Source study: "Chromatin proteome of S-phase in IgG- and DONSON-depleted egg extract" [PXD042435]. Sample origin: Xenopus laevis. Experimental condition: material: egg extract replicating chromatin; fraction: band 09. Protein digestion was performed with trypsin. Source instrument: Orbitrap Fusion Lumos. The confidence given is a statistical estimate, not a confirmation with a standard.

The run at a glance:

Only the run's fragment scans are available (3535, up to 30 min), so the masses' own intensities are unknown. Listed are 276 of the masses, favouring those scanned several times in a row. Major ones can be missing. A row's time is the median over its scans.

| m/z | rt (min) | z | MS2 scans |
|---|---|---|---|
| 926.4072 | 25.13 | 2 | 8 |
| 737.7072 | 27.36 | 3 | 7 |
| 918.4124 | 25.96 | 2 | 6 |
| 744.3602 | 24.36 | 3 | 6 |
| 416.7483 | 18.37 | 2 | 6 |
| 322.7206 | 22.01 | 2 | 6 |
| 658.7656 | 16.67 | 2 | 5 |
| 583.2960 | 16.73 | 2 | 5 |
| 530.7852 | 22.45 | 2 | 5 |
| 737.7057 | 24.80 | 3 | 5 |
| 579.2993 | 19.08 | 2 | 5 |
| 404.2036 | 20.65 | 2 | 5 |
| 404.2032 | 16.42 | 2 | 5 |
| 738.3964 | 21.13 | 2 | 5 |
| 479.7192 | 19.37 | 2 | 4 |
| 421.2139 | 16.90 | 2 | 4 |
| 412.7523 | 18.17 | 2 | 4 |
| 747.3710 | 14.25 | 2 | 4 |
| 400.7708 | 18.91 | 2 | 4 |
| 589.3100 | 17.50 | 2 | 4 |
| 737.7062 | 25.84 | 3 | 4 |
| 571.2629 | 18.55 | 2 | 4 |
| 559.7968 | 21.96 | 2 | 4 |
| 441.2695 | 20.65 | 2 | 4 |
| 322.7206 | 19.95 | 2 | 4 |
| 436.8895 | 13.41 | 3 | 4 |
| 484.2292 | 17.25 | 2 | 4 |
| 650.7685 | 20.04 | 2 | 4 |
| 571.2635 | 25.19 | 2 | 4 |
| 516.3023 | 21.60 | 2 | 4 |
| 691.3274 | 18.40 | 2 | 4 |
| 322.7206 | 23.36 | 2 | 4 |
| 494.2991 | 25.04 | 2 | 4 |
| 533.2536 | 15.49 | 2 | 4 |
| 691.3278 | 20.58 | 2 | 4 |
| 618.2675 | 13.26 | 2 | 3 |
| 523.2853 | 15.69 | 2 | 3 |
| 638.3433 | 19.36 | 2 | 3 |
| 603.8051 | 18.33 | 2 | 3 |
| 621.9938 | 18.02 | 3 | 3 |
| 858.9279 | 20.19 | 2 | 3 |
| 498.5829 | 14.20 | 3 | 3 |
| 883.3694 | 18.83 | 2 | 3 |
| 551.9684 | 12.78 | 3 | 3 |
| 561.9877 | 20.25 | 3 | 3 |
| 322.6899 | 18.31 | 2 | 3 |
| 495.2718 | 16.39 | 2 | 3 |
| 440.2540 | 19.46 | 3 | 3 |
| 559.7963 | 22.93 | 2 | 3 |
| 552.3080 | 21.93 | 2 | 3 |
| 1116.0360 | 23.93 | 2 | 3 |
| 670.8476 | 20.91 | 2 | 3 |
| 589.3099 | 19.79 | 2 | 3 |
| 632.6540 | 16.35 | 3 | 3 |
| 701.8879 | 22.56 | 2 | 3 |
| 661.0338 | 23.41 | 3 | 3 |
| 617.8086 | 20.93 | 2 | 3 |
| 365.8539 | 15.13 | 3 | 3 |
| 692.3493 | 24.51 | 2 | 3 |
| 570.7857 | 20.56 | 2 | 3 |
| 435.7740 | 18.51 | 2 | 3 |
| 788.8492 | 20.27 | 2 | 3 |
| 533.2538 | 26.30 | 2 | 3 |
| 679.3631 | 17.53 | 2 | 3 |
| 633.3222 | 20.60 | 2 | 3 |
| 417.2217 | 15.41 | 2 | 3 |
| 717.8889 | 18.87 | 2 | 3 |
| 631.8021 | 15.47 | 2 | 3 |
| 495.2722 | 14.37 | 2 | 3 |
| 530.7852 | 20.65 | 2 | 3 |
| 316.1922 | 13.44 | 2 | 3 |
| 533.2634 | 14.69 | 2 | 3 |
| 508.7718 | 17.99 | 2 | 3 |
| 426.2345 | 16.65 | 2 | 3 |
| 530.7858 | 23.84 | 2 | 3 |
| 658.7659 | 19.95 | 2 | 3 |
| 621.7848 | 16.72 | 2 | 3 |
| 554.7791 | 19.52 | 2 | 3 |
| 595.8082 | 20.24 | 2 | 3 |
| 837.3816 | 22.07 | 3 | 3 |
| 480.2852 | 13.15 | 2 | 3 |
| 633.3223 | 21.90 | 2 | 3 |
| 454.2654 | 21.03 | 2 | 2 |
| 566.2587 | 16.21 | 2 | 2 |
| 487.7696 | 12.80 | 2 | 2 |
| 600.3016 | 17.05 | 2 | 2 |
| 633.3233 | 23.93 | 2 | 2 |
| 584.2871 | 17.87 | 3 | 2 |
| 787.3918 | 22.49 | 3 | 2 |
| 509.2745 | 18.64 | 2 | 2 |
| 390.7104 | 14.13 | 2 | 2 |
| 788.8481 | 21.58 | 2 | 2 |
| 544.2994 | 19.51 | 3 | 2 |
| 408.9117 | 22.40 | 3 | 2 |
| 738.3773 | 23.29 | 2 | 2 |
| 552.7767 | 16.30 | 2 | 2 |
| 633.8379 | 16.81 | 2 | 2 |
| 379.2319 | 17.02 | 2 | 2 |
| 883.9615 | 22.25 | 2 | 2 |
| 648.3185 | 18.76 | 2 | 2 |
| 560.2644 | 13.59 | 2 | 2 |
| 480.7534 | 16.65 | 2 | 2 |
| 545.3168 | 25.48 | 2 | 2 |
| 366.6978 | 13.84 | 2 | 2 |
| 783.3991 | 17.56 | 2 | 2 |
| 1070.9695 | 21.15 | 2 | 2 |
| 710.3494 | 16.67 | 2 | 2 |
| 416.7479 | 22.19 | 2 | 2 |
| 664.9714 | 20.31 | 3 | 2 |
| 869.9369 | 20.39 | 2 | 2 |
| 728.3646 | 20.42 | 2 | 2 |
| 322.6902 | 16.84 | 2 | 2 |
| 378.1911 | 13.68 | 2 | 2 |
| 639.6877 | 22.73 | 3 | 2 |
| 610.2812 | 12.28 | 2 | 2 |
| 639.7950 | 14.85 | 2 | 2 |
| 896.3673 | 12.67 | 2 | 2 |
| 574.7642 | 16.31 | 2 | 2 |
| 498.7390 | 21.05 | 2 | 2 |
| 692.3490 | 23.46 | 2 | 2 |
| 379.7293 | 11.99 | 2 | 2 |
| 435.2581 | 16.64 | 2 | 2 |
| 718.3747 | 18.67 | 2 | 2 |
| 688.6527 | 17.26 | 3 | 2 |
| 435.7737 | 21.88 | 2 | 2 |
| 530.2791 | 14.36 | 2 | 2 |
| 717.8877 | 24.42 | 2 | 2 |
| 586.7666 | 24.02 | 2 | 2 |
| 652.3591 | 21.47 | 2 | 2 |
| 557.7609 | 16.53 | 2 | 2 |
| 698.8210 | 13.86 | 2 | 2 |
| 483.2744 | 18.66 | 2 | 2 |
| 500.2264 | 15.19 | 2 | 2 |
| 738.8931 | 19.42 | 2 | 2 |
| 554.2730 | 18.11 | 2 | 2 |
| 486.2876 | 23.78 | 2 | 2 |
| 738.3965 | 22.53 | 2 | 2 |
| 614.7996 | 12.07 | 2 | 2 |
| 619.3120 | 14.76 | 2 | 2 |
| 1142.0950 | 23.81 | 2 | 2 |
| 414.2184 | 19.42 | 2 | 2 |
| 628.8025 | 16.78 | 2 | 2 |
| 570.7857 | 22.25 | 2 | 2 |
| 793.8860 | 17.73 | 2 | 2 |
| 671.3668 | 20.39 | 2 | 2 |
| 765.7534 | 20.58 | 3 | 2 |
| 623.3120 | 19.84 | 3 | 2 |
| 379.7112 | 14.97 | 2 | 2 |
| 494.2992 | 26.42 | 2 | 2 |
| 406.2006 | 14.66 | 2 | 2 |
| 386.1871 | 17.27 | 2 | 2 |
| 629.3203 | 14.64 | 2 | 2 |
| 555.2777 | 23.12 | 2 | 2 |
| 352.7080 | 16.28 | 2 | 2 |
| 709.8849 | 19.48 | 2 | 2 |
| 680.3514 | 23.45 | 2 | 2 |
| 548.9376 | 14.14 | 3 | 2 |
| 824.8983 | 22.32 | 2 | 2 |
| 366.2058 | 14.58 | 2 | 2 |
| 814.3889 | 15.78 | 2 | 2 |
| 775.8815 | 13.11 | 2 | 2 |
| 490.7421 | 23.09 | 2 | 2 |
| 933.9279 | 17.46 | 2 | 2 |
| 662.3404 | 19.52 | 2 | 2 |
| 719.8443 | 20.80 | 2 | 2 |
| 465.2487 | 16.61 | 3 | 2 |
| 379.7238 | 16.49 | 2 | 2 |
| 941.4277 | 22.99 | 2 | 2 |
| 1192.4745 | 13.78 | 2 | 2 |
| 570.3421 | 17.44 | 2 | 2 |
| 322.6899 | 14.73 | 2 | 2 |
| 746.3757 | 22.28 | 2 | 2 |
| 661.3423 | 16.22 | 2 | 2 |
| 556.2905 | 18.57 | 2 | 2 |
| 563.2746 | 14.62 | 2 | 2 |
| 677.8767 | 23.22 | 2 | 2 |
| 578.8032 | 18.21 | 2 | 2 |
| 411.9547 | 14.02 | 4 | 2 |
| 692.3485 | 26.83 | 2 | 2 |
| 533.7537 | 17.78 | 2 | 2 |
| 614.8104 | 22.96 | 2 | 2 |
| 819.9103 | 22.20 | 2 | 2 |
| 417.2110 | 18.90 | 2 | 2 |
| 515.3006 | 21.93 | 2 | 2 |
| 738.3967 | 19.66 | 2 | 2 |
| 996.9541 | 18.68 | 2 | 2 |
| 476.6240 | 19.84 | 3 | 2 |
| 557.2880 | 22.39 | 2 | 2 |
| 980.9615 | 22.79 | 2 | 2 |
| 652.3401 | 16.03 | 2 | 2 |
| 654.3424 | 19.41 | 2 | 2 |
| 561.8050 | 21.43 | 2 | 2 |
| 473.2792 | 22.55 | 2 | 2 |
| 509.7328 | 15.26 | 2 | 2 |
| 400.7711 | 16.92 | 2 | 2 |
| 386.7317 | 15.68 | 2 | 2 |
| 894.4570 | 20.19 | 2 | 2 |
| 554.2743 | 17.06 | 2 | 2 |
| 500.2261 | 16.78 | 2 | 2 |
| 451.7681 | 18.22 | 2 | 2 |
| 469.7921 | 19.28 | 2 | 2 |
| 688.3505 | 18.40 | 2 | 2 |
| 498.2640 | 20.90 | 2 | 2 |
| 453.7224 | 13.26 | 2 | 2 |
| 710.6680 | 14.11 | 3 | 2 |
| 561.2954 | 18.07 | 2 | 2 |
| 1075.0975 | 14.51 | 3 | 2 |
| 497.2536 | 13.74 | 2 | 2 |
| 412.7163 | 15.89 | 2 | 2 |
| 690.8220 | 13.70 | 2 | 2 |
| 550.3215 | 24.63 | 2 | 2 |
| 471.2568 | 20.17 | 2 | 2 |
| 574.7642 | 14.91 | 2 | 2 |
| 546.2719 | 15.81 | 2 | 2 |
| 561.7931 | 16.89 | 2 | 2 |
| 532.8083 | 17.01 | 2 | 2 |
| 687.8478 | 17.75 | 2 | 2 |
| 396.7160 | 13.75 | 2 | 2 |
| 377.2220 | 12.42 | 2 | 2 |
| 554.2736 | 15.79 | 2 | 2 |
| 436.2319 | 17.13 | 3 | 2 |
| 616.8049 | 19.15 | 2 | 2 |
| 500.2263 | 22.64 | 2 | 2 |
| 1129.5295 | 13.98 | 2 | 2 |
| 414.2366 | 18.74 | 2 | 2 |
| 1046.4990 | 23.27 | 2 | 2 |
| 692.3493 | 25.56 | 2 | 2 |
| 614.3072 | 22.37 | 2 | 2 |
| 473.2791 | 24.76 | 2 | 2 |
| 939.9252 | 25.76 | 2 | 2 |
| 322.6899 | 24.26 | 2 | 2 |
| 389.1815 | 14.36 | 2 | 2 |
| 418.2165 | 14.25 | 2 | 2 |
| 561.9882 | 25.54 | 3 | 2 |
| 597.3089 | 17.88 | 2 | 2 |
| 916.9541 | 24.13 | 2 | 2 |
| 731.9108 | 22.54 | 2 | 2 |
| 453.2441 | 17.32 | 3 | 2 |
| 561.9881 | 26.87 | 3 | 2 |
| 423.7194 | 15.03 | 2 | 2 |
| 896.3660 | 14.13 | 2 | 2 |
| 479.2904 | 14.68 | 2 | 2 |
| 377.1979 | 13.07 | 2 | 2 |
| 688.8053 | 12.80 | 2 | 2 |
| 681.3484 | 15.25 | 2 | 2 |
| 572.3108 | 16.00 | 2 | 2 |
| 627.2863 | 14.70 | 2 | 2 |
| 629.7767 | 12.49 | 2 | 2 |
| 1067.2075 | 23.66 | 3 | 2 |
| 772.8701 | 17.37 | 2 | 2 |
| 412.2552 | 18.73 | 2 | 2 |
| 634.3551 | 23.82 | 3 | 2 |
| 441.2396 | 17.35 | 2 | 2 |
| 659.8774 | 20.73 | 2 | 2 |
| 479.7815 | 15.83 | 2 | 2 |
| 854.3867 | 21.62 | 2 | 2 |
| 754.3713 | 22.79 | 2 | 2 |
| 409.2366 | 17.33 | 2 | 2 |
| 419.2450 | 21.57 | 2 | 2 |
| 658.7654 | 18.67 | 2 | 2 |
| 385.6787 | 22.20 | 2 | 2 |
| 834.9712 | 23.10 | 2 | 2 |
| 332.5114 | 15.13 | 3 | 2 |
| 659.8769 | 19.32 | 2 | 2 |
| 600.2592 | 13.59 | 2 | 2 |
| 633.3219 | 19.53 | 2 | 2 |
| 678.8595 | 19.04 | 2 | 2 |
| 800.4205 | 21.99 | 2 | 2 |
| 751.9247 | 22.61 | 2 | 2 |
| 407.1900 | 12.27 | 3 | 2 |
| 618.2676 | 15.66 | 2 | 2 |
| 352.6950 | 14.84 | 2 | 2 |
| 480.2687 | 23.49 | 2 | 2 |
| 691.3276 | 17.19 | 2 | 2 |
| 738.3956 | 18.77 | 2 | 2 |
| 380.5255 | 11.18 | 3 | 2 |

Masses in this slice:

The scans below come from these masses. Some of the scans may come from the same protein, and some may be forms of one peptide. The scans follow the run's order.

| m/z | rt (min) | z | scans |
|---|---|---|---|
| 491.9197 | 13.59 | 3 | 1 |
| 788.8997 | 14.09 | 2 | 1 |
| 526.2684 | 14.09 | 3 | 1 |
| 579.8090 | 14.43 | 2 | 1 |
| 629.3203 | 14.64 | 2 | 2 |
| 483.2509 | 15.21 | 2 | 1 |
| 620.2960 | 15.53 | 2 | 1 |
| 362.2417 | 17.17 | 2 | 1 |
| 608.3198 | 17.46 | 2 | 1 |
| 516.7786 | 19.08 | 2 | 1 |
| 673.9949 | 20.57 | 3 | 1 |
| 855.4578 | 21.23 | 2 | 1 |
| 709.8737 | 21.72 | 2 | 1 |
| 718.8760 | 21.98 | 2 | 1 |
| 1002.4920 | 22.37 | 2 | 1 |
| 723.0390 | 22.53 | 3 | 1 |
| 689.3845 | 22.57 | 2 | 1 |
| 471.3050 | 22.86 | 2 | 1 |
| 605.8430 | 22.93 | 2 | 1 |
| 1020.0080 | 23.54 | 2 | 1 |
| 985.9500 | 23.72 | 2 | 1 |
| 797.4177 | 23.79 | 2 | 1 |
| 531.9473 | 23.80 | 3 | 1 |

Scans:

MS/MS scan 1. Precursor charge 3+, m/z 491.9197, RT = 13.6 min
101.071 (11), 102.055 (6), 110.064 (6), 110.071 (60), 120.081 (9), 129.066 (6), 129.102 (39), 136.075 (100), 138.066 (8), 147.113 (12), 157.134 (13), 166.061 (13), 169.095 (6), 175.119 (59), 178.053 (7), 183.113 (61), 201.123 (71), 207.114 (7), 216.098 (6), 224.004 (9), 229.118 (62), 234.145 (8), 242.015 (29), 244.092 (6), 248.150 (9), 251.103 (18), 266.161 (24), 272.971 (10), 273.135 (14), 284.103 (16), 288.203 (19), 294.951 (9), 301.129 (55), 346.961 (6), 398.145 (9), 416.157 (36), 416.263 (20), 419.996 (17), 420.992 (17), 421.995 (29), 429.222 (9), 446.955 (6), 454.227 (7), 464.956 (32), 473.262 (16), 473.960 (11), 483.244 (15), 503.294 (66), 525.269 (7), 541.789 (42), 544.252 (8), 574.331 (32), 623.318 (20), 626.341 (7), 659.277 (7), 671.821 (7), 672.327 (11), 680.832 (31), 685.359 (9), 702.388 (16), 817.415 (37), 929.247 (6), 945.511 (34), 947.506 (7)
Best match: LDYHKDQASQLR
Est. probability: 99%
Protein: Replication factor C subunit 3 (rfc3.L, Q4QQP4)
Identified fragments: 101.07: Q immonium; 110.07: H immonium; 136.08: Y immonium; 175.12: y1; 201.12: a2; 216.10: int. SQ; 229.12: b2; 244.09: int. DQ; 266.16: int. HK; 273.14: int. YH-CO; 288.20: y2; 301.13: int. YH; 416.16: int. DYH; 416.26: y3; 429.22: int. YHK; 454.23: y11+++; 473.26: y8++; 503.29: y4; 541.79: y9++; 544.25: int. DYHK; 574.33: y5; 623.32: y10++; 680.83: y11++; 685.36: y6-NH3; 702.39: y6; 817.42: y7; 945.51: y8

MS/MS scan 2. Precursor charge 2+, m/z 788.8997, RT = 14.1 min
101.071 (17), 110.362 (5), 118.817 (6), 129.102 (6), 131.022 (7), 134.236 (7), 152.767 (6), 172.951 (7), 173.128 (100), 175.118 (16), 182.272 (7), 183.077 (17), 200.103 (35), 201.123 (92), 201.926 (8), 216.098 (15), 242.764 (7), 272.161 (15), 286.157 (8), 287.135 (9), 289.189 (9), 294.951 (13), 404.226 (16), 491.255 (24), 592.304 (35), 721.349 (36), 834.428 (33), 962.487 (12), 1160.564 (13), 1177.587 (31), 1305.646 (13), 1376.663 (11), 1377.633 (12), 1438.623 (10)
Best match: TVAQSQQLETSTQR
Est. probability: 99%
Protein: Replication factor C subunit 3 (rfc3.L, Q4QQP4)
Identified fragments: 101.07: Q immonium; 173.13: a2; 175.12: y1; 200.10: int. AQ; 201.12: b2; 216.10: int. QS; 272.16: b3; 287.14: int. AQS; 404.23: y3; 491.26: y4; 592.30: y5; 721.35: y6; 834.43: y7; 962.49: y8; 1160.56: y10-NH3; 1177.59: y10; 1305.65: y11; 1376.66: y12

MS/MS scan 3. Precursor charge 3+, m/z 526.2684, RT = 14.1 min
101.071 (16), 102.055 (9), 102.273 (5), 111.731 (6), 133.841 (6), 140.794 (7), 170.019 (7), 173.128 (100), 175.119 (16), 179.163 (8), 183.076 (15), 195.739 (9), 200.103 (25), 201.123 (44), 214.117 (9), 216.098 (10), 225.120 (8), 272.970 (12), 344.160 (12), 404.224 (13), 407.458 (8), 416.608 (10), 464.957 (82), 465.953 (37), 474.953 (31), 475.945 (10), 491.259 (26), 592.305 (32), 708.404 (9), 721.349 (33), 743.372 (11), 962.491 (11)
The same neutral mass as scan 2, in a different charge state and at about the same time. Shared peaks include scan 2's b2, y1, y3, y4, y5, y6 and y8.
Best match: TVAQSQQLETSTQR
Est. probability: 99%
Protein: Replication factor C subunit 3 (rfc3.L, Q4QQP4)
Identified fragments: 101.07: Q immonium; 102.06: E immonium; 173.13: a2; 175.12: y1; 200.10: int. AQ; 201.12: b2; 216.10: int. QS; 404.22: y3; 491.26: y4; 592.31: y5; 721.35: y6; 743.37: b7; 962.49: y8

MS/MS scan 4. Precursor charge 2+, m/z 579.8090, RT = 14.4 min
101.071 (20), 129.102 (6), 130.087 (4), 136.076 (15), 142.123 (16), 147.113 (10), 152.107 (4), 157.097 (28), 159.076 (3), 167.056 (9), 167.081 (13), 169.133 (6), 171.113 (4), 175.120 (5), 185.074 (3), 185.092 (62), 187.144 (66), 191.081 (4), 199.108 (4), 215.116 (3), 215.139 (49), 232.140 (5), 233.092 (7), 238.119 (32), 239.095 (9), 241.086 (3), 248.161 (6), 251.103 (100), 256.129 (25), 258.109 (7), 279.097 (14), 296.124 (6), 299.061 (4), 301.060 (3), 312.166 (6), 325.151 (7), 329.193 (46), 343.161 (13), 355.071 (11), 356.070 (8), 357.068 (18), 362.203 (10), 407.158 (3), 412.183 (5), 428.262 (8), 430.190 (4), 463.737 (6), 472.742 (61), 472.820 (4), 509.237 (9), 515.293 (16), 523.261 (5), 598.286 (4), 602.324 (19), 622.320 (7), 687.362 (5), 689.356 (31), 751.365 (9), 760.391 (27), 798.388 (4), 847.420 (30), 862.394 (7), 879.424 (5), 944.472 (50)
Best match: ITPSASSSVPGR
Est. probability: 99%
Protein: Aurora kinase B-A (aurkb-a, Q6DE08)
Identified fragments: 157.10: int. PS-CO; 159.08: int. SA; 167.08: int. PS-H2O; 171.11: int. TP-CO; 175.12: y1; 185.09: int. PS; 187.14: a2; 199.11: int. TP; 215.12: y2-NH3; 215.14: b2; 232.14: y2; 238.12: int. PSA-H2O; 256.13: int. PSA; 312.17: y3-NH3; 329.19: y3; 343.16: int. PSAS; 428.26: y4; 430.19: int. PSASS; 463.74: y10-H2O++; 472.74: y10++; 515.29: y5; 523.26: y11++; 602.32: y6; 689.36: y7; 760.39: y8; 847.42: y9; 944.47: y10
Looks chimeric with: DYQELM(+15.99)NTK/2 at m/z 579.26, with 147.11: y1; 248.16: y2; 279.10: b2; 362.20: y3; 407.16: b3; 509.24: y4; 622.32: y5; 751.37: y6; 879.42: y7

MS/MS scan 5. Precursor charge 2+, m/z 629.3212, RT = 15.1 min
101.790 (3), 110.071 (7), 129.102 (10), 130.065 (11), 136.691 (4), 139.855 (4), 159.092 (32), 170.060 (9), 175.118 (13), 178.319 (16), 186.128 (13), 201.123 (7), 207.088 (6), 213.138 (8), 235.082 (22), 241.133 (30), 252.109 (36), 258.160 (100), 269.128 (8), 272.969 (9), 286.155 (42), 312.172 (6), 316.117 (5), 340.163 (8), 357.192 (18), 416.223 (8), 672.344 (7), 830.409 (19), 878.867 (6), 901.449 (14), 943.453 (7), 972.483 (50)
Best match: WVAAGTGAQGPSR
Est. probability: 99%
Protein: Vasodilator-stimulated phosphoprotein (LOC108700560, A0A8J1LNH7)
Identified fragments: 159.09: W immonium; 175.12: y1; 258.16: a2; 286.16: b2; 357.19: b3; 416.22: y4; 672.34: y7; 830.41: y9; 901.45: y10; 972.48: y11

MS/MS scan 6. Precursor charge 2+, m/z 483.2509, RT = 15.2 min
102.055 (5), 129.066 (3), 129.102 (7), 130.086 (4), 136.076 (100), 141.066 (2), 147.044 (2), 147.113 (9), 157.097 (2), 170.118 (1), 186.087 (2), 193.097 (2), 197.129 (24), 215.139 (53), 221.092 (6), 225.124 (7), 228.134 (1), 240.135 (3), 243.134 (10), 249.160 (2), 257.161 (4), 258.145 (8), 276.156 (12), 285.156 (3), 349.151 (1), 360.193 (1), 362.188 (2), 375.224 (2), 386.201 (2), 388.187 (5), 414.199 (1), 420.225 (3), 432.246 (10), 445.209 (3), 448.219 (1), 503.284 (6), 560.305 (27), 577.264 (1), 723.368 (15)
Best match: ELYGAGVEK
Est. probability: 99%
Protein: Replication factor C subunit 3 (rfc3.L, Q4QQP4)
Identified fragments: 102.06: a1; 129.07: int. GA; 129.10: y1-H2O; 130.09: y1-NH3; 136.08: Y immonium; 147.11: y1; 157.10: int. GV; 186.09: int. GAG; 193.10: int. YG-CO; 215.14: a2; 221.09: int. YG; 225.12: b2-H2O; 228.13: int. AGV; 243.13: b2; 258.15: y2-H2O; 276.16: y2; 285.16: int. GAGV; 349.15: int. YGAG; 362.19: y7++; 375.22: y3; 388.19: b3-H2O; 432.25: y4; 445.21: b4-H2O; 503.28: y5; 560.31: y6; 723.37: y7

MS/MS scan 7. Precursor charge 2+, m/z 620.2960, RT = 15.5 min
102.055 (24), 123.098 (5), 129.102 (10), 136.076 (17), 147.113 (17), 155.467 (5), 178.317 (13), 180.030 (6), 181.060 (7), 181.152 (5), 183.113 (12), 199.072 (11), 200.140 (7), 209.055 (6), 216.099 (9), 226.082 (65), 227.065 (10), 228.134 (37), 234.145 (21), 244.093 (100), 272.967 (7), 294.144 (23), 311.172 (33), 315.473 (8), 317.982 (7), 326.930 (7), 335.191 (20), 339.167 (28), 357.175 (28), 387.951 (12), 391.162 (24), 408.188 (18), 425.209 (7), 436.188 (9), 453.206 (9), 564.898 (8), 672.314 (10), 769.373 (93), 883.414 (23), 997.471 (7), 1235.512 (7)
Best match: ENLNPSSYTSK
Est. probability: 99%
Protein: Aurora kinase B-A (aurkb-a, Q6DE08)
Identified fragments: 102.06: a1; 129.10: y1-H2O; 136.08: Y immonium; 147.11: y1; 200.14: int. NL-CO; 216.10: a2; 226.08: b2-H2O; 227.07: b2-NH3; 228.13: int. NL; 234.15: y2; 244.09: b2; 335.19: y3; 339.17: b3-H2O; 357.18: b3; 453.21: b4-H2O; 672.31: y6; 769.37: y7; 883.41: y8

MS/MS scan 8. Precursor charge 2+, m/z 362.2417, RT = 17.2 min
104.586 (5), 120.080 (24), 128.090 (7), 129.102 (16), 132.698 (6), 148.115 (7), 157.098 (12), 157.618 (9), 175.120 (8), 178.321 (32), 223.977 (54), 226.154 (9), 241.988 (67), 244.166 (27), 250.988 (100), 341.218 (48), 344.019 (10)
Best match: VGIIPPK
Est. probability: 40%
Protein: 26S proteasome regulatory subunit 10B (psmc6.L, A0A1L8F9T2), if the peptide is right
Identified fragments: 129.10: a2; 157.10: b2; 226.15: y2-H2O; 244.17: y2; 341.22: y3

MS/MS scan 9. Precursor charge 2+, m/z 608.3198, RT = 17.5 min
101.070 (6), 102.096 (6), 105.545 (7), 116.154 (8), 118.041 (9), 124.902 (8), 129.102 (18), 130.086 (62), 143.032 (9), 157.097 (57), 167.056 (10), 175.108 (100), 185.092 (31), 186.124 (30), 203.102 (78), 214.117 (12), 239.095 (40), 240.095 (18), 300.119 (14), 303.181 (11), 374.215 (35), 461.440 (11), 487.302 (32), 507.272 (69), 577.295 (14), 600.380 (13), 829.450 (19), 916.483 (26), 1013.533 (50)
Best match: TTPSDNLLAQR
Est. probability: 99%
Protein: Aurora kinase B-A (aurkb-a, Q6DE08) (or a close relative)
Identified fragments: 101.07: Q immonium; 175.11: a2; 185.09: b2-H2O; 203.10: b2; 300.12: int. PSD; 303.18: y2; 374.22: y3; 487.30: y4; 507.27: y9++; 600.38: y5; 829.45: y7; 916.48: y8; 1013.53: y9

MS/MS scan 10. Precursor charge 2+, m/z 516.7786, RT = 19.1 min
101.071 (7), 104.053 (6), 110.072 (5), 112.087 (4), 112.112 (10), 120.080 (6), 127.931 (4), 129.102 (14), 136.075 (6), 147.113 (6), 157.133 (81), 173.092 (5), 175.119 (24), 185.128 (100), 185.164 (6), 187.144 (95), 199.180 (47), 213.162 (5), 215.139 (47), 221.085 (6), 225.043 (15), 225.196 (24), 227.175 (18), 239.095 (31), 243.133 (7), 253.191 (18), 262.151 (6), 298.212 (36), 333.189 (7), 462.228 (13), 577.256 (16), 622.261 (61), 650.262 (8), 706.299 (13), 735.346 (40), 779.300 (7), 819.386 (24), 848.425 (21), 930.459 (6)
Best match: ALLIC(+57.02)EASR
Est. probability: 99%
Protein: Replication factor C subunit 3 (rfc3.L, Q4QQP4)
Identified fragments: 112.09: R-NH3 immonium; 157.13: a2; 175.12: y1; 185.13: b2; 199.18: int. LL-CO; 227.18: int. LL; 262.15: y2; 298.21: b3; 333.19: y3; 462.23: y4; 622.26: y5; 735.35: y6; 848.43: y7

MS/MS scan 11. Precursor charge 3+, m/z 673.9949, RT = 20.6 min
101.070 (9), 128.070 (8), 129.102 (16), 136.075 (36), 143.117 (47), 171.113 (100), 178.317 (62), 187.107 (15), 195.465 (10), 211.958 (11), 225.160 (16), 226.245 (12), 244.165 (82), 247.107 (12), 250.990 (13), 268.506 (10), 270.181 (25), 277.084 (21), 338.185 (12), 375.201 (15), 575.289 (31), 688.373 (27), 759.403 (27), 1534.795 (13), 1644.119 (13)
Best match: VAVSTEM(+15.99)PSQNTALAEMPK
Est. probability: 90%
Protein: Aurora kinase B-A (aurkb-a, Q6DE08)
Identified fragments: 101.07: Q immonium; 129.10: y1-H2O; 143.12: a2; 171.11: b2; 187.11: int. VS; 244.17: y2; 270.18: b3; 277.08: int. EM(+15.99); 375.20: y3; 575.29: y5; 688.37: y6; 759.40: y7

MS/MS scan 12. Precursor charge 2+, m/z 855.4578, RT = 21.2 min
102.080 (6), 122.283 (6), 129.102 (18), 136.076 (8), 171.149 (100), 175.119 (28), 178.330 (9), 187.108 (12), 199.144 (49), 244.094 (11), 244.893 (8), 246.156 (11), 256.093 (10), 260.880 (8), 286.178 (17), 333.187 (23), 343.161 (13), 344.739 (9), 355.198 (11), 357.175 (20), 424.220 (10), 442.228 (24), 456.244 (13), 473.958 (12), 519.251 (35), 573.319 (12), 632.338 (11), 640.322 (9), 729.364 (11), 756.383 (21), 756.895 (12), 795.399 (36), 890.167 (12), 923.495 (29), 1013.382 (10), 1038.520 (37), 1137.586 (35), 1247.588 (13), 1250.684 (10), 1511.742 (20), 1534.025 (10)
Best match: VVSSSIVDKYIGESAR
Est. probability: 99%
Protein: 26S proteasome regulatory subunit 10B (psmc6.L, A0A1L8F9T2)
Identified fragments: 136.08: Y immonium; 171.15: a2; 175.12: y1; 187.11: int. VS; 199.14: b2; 246.16: y2; 286.18: b3; 333.19: y3; 355.20: b4-H2O; 442.23: b5-H2O; 519.25: y5; 573.32: b6; 632.34: y6; 756.38: y14++; 795.40: y7; 923.50: y8; 1038.52: y9; 1137.59: y10; 1250.68: y11

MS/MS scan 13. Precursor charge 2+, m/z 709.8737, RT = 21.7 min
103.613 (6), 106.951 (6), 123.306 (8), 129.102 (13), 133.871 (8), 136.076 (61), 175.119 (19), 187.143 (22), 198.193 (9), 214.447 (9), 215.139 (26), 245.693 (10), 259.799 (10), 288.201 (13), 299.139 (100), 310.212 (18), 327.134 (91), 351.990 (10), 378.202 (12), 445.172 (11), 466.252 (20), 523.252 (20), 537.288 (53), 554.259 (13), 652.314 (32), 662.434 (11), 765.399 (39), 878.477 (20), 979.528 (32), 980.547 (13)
Best match: YYITIIDAPGHR
Est. probability: 99%
Protein: Elongation factor 1-alpha, oocyte form (P17508)
Identified fragments: 136.08: Y immonium; 175.12: y1; 187.14: int. IT-CO; 215.14: int. IT; 299.14: a2; 327.13: b2; 378.20: int. YIT; 466.25: y4; 523.25: b4-H2O; 537.29: y5; 652.31: y6; 765.40: y7; 878.48: y8; 979.53: y9

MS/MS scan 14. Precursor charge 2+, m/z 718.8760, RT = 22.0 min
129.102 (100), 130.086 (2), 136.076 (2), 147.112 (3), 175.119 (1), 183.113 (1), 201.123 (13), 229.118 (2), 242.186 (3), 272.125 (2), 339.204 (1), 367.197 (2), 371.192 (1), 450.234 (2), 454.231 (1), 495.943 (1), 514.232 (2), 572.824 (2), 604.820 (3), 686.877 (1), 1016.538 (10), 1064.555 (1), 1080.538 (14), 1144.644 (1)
Best match: DIKPENLLM(+15.99)GYK
Est. probability: 90%
Protein: Aurora kinase B-A (aurkb-a, Q6DE08) (or a close relative)
Identified fragments: 129.10: y1-H2O; 130.09: y1-NH3; 136.08: Y immonium; 147.11: y1; 201.12: a2; 229.12: b2; 339.20: b3-H2O; 367.20: y3; 450.23: y4-CH4SO; 454.23: int. PENL; 514.23: y4; 572.82: y10-CH4SO++; 604.82: y10++; 686.88: prec-CH4SO++; 1016.54: y9-CH4SO; 1080.54: y9

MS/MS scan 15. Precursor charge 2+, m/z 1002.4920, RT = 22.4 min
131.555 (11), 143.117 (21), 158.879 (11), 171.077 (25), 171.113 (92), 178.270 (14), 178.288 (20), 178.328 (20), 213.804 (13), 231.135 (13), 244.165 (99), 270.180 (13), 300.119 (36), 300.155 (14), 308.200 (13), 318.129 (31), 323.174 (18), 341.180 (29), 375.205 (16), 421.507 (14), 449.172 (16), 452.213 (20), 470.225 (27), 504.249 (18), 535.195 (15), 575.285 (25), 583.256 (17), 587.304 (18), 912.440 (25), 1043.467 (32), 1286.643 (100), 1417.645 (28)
Against scan 11, this peptide measures about 15.99 Da lighter. Shared peaks include that scan's b2, b3, y2, y3 and y5.
Best match: VAVSTEMPSQNTALAEMPK
Est. probability: 90%
Protein: Aurora kinase B-A (aurkb-a, Q6DE08)
Identified fragments: 143.12: a2; 171.11: b2; 244.17: y2; 270.18: b3; 300.12: int. STE-H2O; 318.13: int. STE; 375.21: y3; 449.17: int. STEM; 504.25: y4; 575.29: y5; 587.30: b6; 1286.64: y12

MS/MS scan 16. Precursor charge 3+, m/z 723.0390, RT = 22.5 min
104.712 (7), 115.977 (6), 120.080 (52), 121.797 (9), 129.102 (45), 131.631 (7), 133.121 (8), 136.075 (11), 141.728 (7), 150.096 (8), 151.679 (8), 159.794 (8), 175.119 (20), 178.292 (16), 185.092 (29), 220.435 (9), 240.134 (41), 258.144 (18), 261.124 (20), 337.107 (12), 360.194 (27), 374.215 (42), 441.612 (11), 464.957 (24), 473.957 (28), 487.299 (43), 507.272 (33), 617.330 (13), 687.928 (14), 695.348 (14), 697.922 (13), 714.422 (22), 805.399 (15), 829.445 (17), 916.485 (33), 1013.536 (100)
Against scan 9, the neutral mass is about 951.47 Da heavier. The peaks in common include scan 9's y3, y4, y7, y8, y9 and y9++.
Best match: KEPYVSTFTTPSDNLLAQR
Est. probability: 99%
Protein: Aurora kinase B-A (aurkb-a, Q6DE08)
Identified fragments: 120.08: F immonium; 136.08: Y immonium; 175.12: y1; 185.09: int. PS; 240.13: b2-H2O; 258.14: b2; 261.12: int. PY; 360.19: int. PYV; 374.22: y3; 487.30: y4; 507.27: y9++; 617.33: b5; 714.42: y6; 805.40: b7; 829.45: y7; 916.49: y8; 1013.54: y9

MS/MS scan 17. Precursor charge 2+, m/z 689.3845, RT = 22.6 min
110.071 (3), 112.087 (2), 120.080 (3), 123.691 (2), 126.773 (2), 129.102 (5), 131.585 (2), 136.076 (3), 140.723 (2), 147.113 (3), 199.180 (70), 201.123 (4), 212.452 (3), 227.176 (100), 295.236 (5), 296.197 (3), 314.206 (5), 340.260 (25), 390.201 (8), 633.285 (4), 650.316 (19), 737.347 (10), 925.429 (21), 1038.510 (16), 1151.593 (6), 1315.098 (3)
Best match: LLIISTSPYNEK
Est. probability: 99%
Protein: RuvB-like 2 (ruvbl2, Q9DE27)
Identified fragments: 129.10: y1-H2O; 136.08: Y immonium; 147.11: y1; 199.18: a2; 201.12: int. IS; 227.18: b2; 296.20: int. IIS-H2O; 314.21: int. IIS; 340.26: b3; 390.20: y3; 633.29: y5-NH3; 650.32: y5; 737.35: y6; 925.43: y8; 1038.51: y9; 1151.59: y10

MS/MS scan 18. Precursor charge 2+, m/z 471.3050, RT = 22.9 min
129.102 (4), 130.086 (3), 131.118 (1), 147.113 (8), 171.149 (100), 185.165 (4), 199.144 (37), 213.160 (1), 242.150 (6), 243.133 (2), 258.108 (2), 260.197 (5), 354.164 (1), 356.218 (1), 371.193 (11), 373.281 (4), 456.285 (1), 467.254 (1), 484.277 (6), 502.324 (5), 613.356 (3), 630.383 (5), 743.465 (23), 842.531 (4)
Best match: VVIQELLK
Est. probability: 99%
Protein: Replication factor C subunit 3 (rfc3.L, Q4QQP4)
Identified fragments: 129.10: y1-H2O; 130.09: y1-NH3; 147.11: y1; 171.15: a2; 185.17: int. VI-CO; 199.14: b2; 213.16: int. VI; 242.15: int. IQ; 243.13: int. EL; 258.11: int. QE; 260.20: y2; 356.22: int. ELL; 371.19: int. IQE; 373.28: y3; 484.28: int. IQEL; 502.32: y4; 613.36: y5-NH3; 630.38: y5; 743.47: y6; 842.53: y7

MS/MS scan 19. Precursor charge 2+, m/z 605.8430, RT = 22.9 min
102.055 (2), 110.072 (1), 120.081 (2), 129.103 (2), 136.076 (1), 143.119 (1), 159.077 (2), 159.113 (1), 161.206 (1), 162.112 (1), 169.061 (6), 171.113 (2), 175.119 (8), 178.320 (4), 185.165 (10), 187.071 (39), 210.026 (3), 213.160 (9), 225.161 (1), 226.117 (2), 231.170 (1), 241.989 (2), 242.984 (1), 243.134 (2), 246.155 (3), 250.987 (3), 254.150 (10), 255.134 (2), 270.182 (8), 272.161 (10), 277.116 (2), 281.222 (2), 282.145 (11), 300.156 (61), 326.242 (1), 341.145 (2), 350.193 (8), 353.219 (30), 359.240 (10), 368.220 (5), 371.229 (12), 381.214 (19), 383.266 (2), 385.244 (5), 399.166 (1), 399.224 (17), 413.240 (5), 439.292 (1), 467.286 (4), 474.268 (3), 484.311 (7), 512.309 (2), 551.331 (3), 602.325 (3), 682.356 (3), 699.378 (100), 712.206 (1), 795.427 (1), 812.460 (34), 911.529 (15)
Best match: EGLVLPQDLAR
Est. probability: 99%
Protein: Replication factor C subunit 3 (rfc3.L, Q4QQP4)
Identified fragments: 102.06: a1; 143.12: int. GL-CO; 159.08: a2; 169.06: b2-H2O; 171.11: int. GL; 175.12: y1; 185.17: int. LV-CO; 187.07: b2; 213.16: int. LV; 226.12: int. PQ; 246.16: y2; 270.18: int. GLV; 272.16: a3; 282.15: b3-H2O; 300.16: b3; 326.24: int. LVL; 341.15: int. PQD; 350.19: y6++; 359.24: y3; 371.23: a4; 381.21: b4-H2O; 383.27: int. GLVL; 399.22: b4; 474.27: y4; 484.31: a5; 512.31: b5; 602.33: y5; 682.36: y6-NH3; 699.38: y6; 812.46: y7; 911.53: y8

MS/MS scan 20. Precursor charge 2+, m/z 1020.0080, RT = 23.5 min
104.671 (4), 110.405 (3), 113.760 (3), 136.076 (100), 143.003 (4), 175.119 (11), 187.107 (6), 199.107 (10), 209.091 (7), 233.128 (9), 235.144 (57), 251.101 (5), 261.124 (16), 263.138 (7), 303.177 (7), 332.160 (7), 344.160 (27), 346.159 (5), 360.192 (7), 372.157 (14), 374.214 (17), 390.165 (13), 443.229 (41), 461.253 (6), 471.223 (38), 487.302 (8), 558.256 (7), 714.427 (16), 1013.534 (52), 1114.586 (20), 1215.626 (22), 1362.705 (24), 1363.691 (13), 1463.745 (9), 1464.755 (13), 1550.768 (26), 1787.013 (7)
Compared with scan 16, the neutral mass is about 128.09 Da lighter. Shared peaks include scan 16's y1, y3, y4, y6 and y9.
Best match: EPYVSTFTTPSDNLLAQR
Est. probability: 99%
Protein: Aurora kinase B-A (aurkb-a, Q6DE08)
Identified fragments: 136.08: Y immonium; 175.12: y1; 187.11: int. VS; 199.11: a2; 209.09: b2-H2O; 233.13: int. PY-CO; 235.14: int. YV-CO; 261.12: int. PY; 263.14: int. YV; 303.18: y2; 360.19: int. PYV; 372.16: b3-H2O; 374.21: y3; 390.17: b3; 471.22: b4-H2O; 487.30: y4; 558.26: b5-H2O; 714.43: y6; 1013.53: y9; 1114.59: y10; 1215.63: y11; 1362.71: y12; 1463.75: y13; 1464.76: y13 iso1; 1550.77: y14

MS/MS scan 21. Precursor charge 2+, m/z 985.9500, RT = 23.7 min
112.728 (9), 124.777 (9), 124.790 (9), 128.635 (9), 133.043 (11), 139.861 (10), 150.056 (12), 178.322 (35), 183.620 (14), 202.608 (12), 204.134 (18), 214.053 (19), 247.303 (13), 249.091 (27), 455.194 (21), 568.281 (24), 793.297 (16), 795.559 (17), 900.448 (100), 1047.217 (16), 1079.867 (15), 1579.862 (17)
Best match: TM(+15.99)C(+57.02)GTLDYLPPEMIEGK
Est. probability: 60%
Protein: Aurora kinase B-A (aurkb-a, Q6DE08) (or a close relative), if the peptide is right
Identified fragments: 133.04: C(cam) immonium; 204.13: y2; 249.09: b2; 455.19: int. PPEM; 568.28: int. PPEMI; 900.45: y8

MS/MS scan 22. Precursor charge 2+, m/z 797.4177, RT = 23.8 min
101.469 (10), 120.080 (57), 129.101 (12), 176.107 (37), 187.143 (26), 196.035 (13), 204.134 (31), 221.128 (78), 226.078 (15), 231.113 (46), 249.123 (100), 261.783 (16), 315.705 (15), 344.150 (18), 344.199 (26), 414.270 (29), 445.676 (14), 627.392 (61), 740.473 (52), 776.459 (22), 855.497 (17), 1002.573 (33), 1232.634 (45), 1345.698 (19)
Best match: FTIDDFDIGRPLGK
Est. probability: 99%
Protein: Aurora kinase B-A (aurkb-a, Q6DE08) (or a close relative)
Identified fragments: 120.08: F immonium; 129.10: y1-H2O; 204.13: y2; 221.13: a2; 231.11: b2-H2O; 249.12: b2; 344.20: b3-H2O; 414.27: y4; 627.39: y6; 740.47: y7; 855.50: y8; 1002.57: y9; 1232.63: y11; 1345.70: y12

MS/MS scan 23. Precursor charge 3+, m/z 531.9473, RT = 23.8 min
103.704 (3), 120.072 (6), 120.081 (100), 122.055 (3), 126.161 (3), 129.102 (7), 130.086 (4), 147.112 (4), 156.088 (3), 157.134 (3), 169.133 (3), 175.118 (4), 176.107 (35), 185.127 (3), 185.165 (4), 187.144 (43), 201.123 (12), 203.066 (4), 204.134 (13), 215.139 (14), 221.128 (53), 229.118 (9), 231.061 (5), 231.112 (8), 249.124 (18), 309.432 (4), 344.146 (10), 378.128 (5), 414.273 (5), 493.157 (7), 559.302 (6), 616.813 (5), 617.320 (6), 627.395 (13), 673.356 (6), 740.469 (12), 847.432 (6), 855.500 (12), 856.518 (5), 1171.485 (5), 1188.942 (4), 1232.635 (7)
Same neutral mass as scan 22, at another charge and at about the same time. Recurring here: that scan's b2, y2, y4, y6, y7, y8 and y11.
Best match: FTIDDFDIGRPLGK
Est. probability: 99%
Protein: Aurora kinase B-A (aurkb-a, Q6DE08) (or a close relative)
Identified fragments: 120.08: F immonium; 129.10: y1-H2O; 130.09: y1-NH3; 147.11: y1; 187.14: int. TI-CO; 201.12: int. ID-CO; 203.07: int. DD-CO; 204.13: y2; 215.14: int. TI; 221.13: a2; 229.12: int. ID; 231.06: int. DD; 231.11: b2-H2O; 249.12: b2; 344.15: int. IDD; 378.13: int. DDF; 414.27: y4; 493.16: int. DDFD; 559.30: y10++; 616.81: y11++; 617.32: y11++ iso1; 627.40: y6; 673.36: y12++; 740.47: y7; 855.50: y8; 1232.64: y11

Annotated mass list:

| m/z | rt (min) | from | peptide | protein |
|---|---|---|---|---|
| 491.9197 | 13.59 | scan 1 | LDYHKDQASQLR | rfc3.L |
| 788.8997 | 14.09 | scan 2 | TVAQSQQLETSTQR | rfc3.L |
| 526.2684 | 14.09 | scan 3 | TVAQSQQLETSTQR | rfc3.L |
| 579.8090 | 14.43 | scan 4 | ITPSASSSVPGR | aurkb-a |
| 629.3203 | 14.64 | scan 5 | WVAAGTGAQGPSR | Vasodilator-stimulated phosphoprotein (A0A8J1LNH7) |
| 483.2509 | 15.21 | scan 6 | ELYGAGVEK | rfc3.L |
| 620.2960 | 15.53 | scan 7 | ENLNPSSYTSK | aurkb-a |
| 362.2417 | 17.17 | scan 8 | VGIIPPK (only a guess) | psmc6.L, if the peptide is right |
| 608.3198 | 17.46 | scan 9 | TTPSDNLLAQR | aurkb-a (or a close relative) |
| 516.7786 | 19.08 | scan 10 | ALLIC(+57.02)EASR | rfc3.L |
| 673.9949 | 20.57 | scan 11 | VAVSTEM(+15.99)PSQNTALAEMPK | aurkb-a |
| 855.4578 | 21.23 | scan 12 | VVSSSIVDKYIGESAR | psmc6.L |
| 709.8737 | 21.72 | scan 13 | YYITIIDAPGHR | Elongation factor 1-alpha, oocyte form (P17508) |
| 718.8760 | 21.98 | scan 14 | DIKPENLLM(+15.99)GYK | aurkb-a (or a close relative) |
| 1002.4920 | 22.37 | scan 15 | VAVSTEMPSQNTALAEMPK | aurkb-a |
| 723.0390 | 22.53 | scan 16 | KEPYVSTFTTPSDNLLAQR | aurkb-a |
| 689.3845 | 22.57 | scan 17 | LLIISTSPYNEK | ruvbl2 |
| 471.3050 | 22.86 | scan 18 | VVIQELLK | rfc3.L |
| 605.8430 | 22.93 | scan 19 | EGLVLPQDLAR | rfc3.L |
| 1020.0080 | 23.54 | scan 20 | EPYVSTFTTPSDNLLAQR | aurkb-a |
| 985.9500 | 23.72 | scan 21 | TM(+15.99)C(+57.02)GTLDYLPPEMIEGK (uncertain) | aurkb-a (or a close relative), if the peptide is right |
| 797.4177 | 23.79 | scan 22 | FTIDDFDIGRPLGK | aurkb-a (or a close relative) |
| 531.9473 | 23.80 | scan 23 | FTIDDFDIGRPLGK | aurkb-a (or a close relative) |

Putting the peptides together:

- Scans 1, 2, 3, 6, 10, 18 and 19: 6 peptides of Replication factor C subunit 3 (rfc3.L, Q4QQP4). These scans cover residues 16-27, 58-66, 106-127, 203-213 and 226-234 of its 356 residues.
- Scans 4, 7, 9, 11, 14, 15, 16, 20, 22 and 23: 8 peptides of Aurora kinase B-A (aurkb-a, Q6DE08). These scans cover residues 5-15, 31-49, 55-85, 88-101 and 216-227 of its 361 residues. 3 of the peptides could also come from a close relative. Scan 21 may belong here too.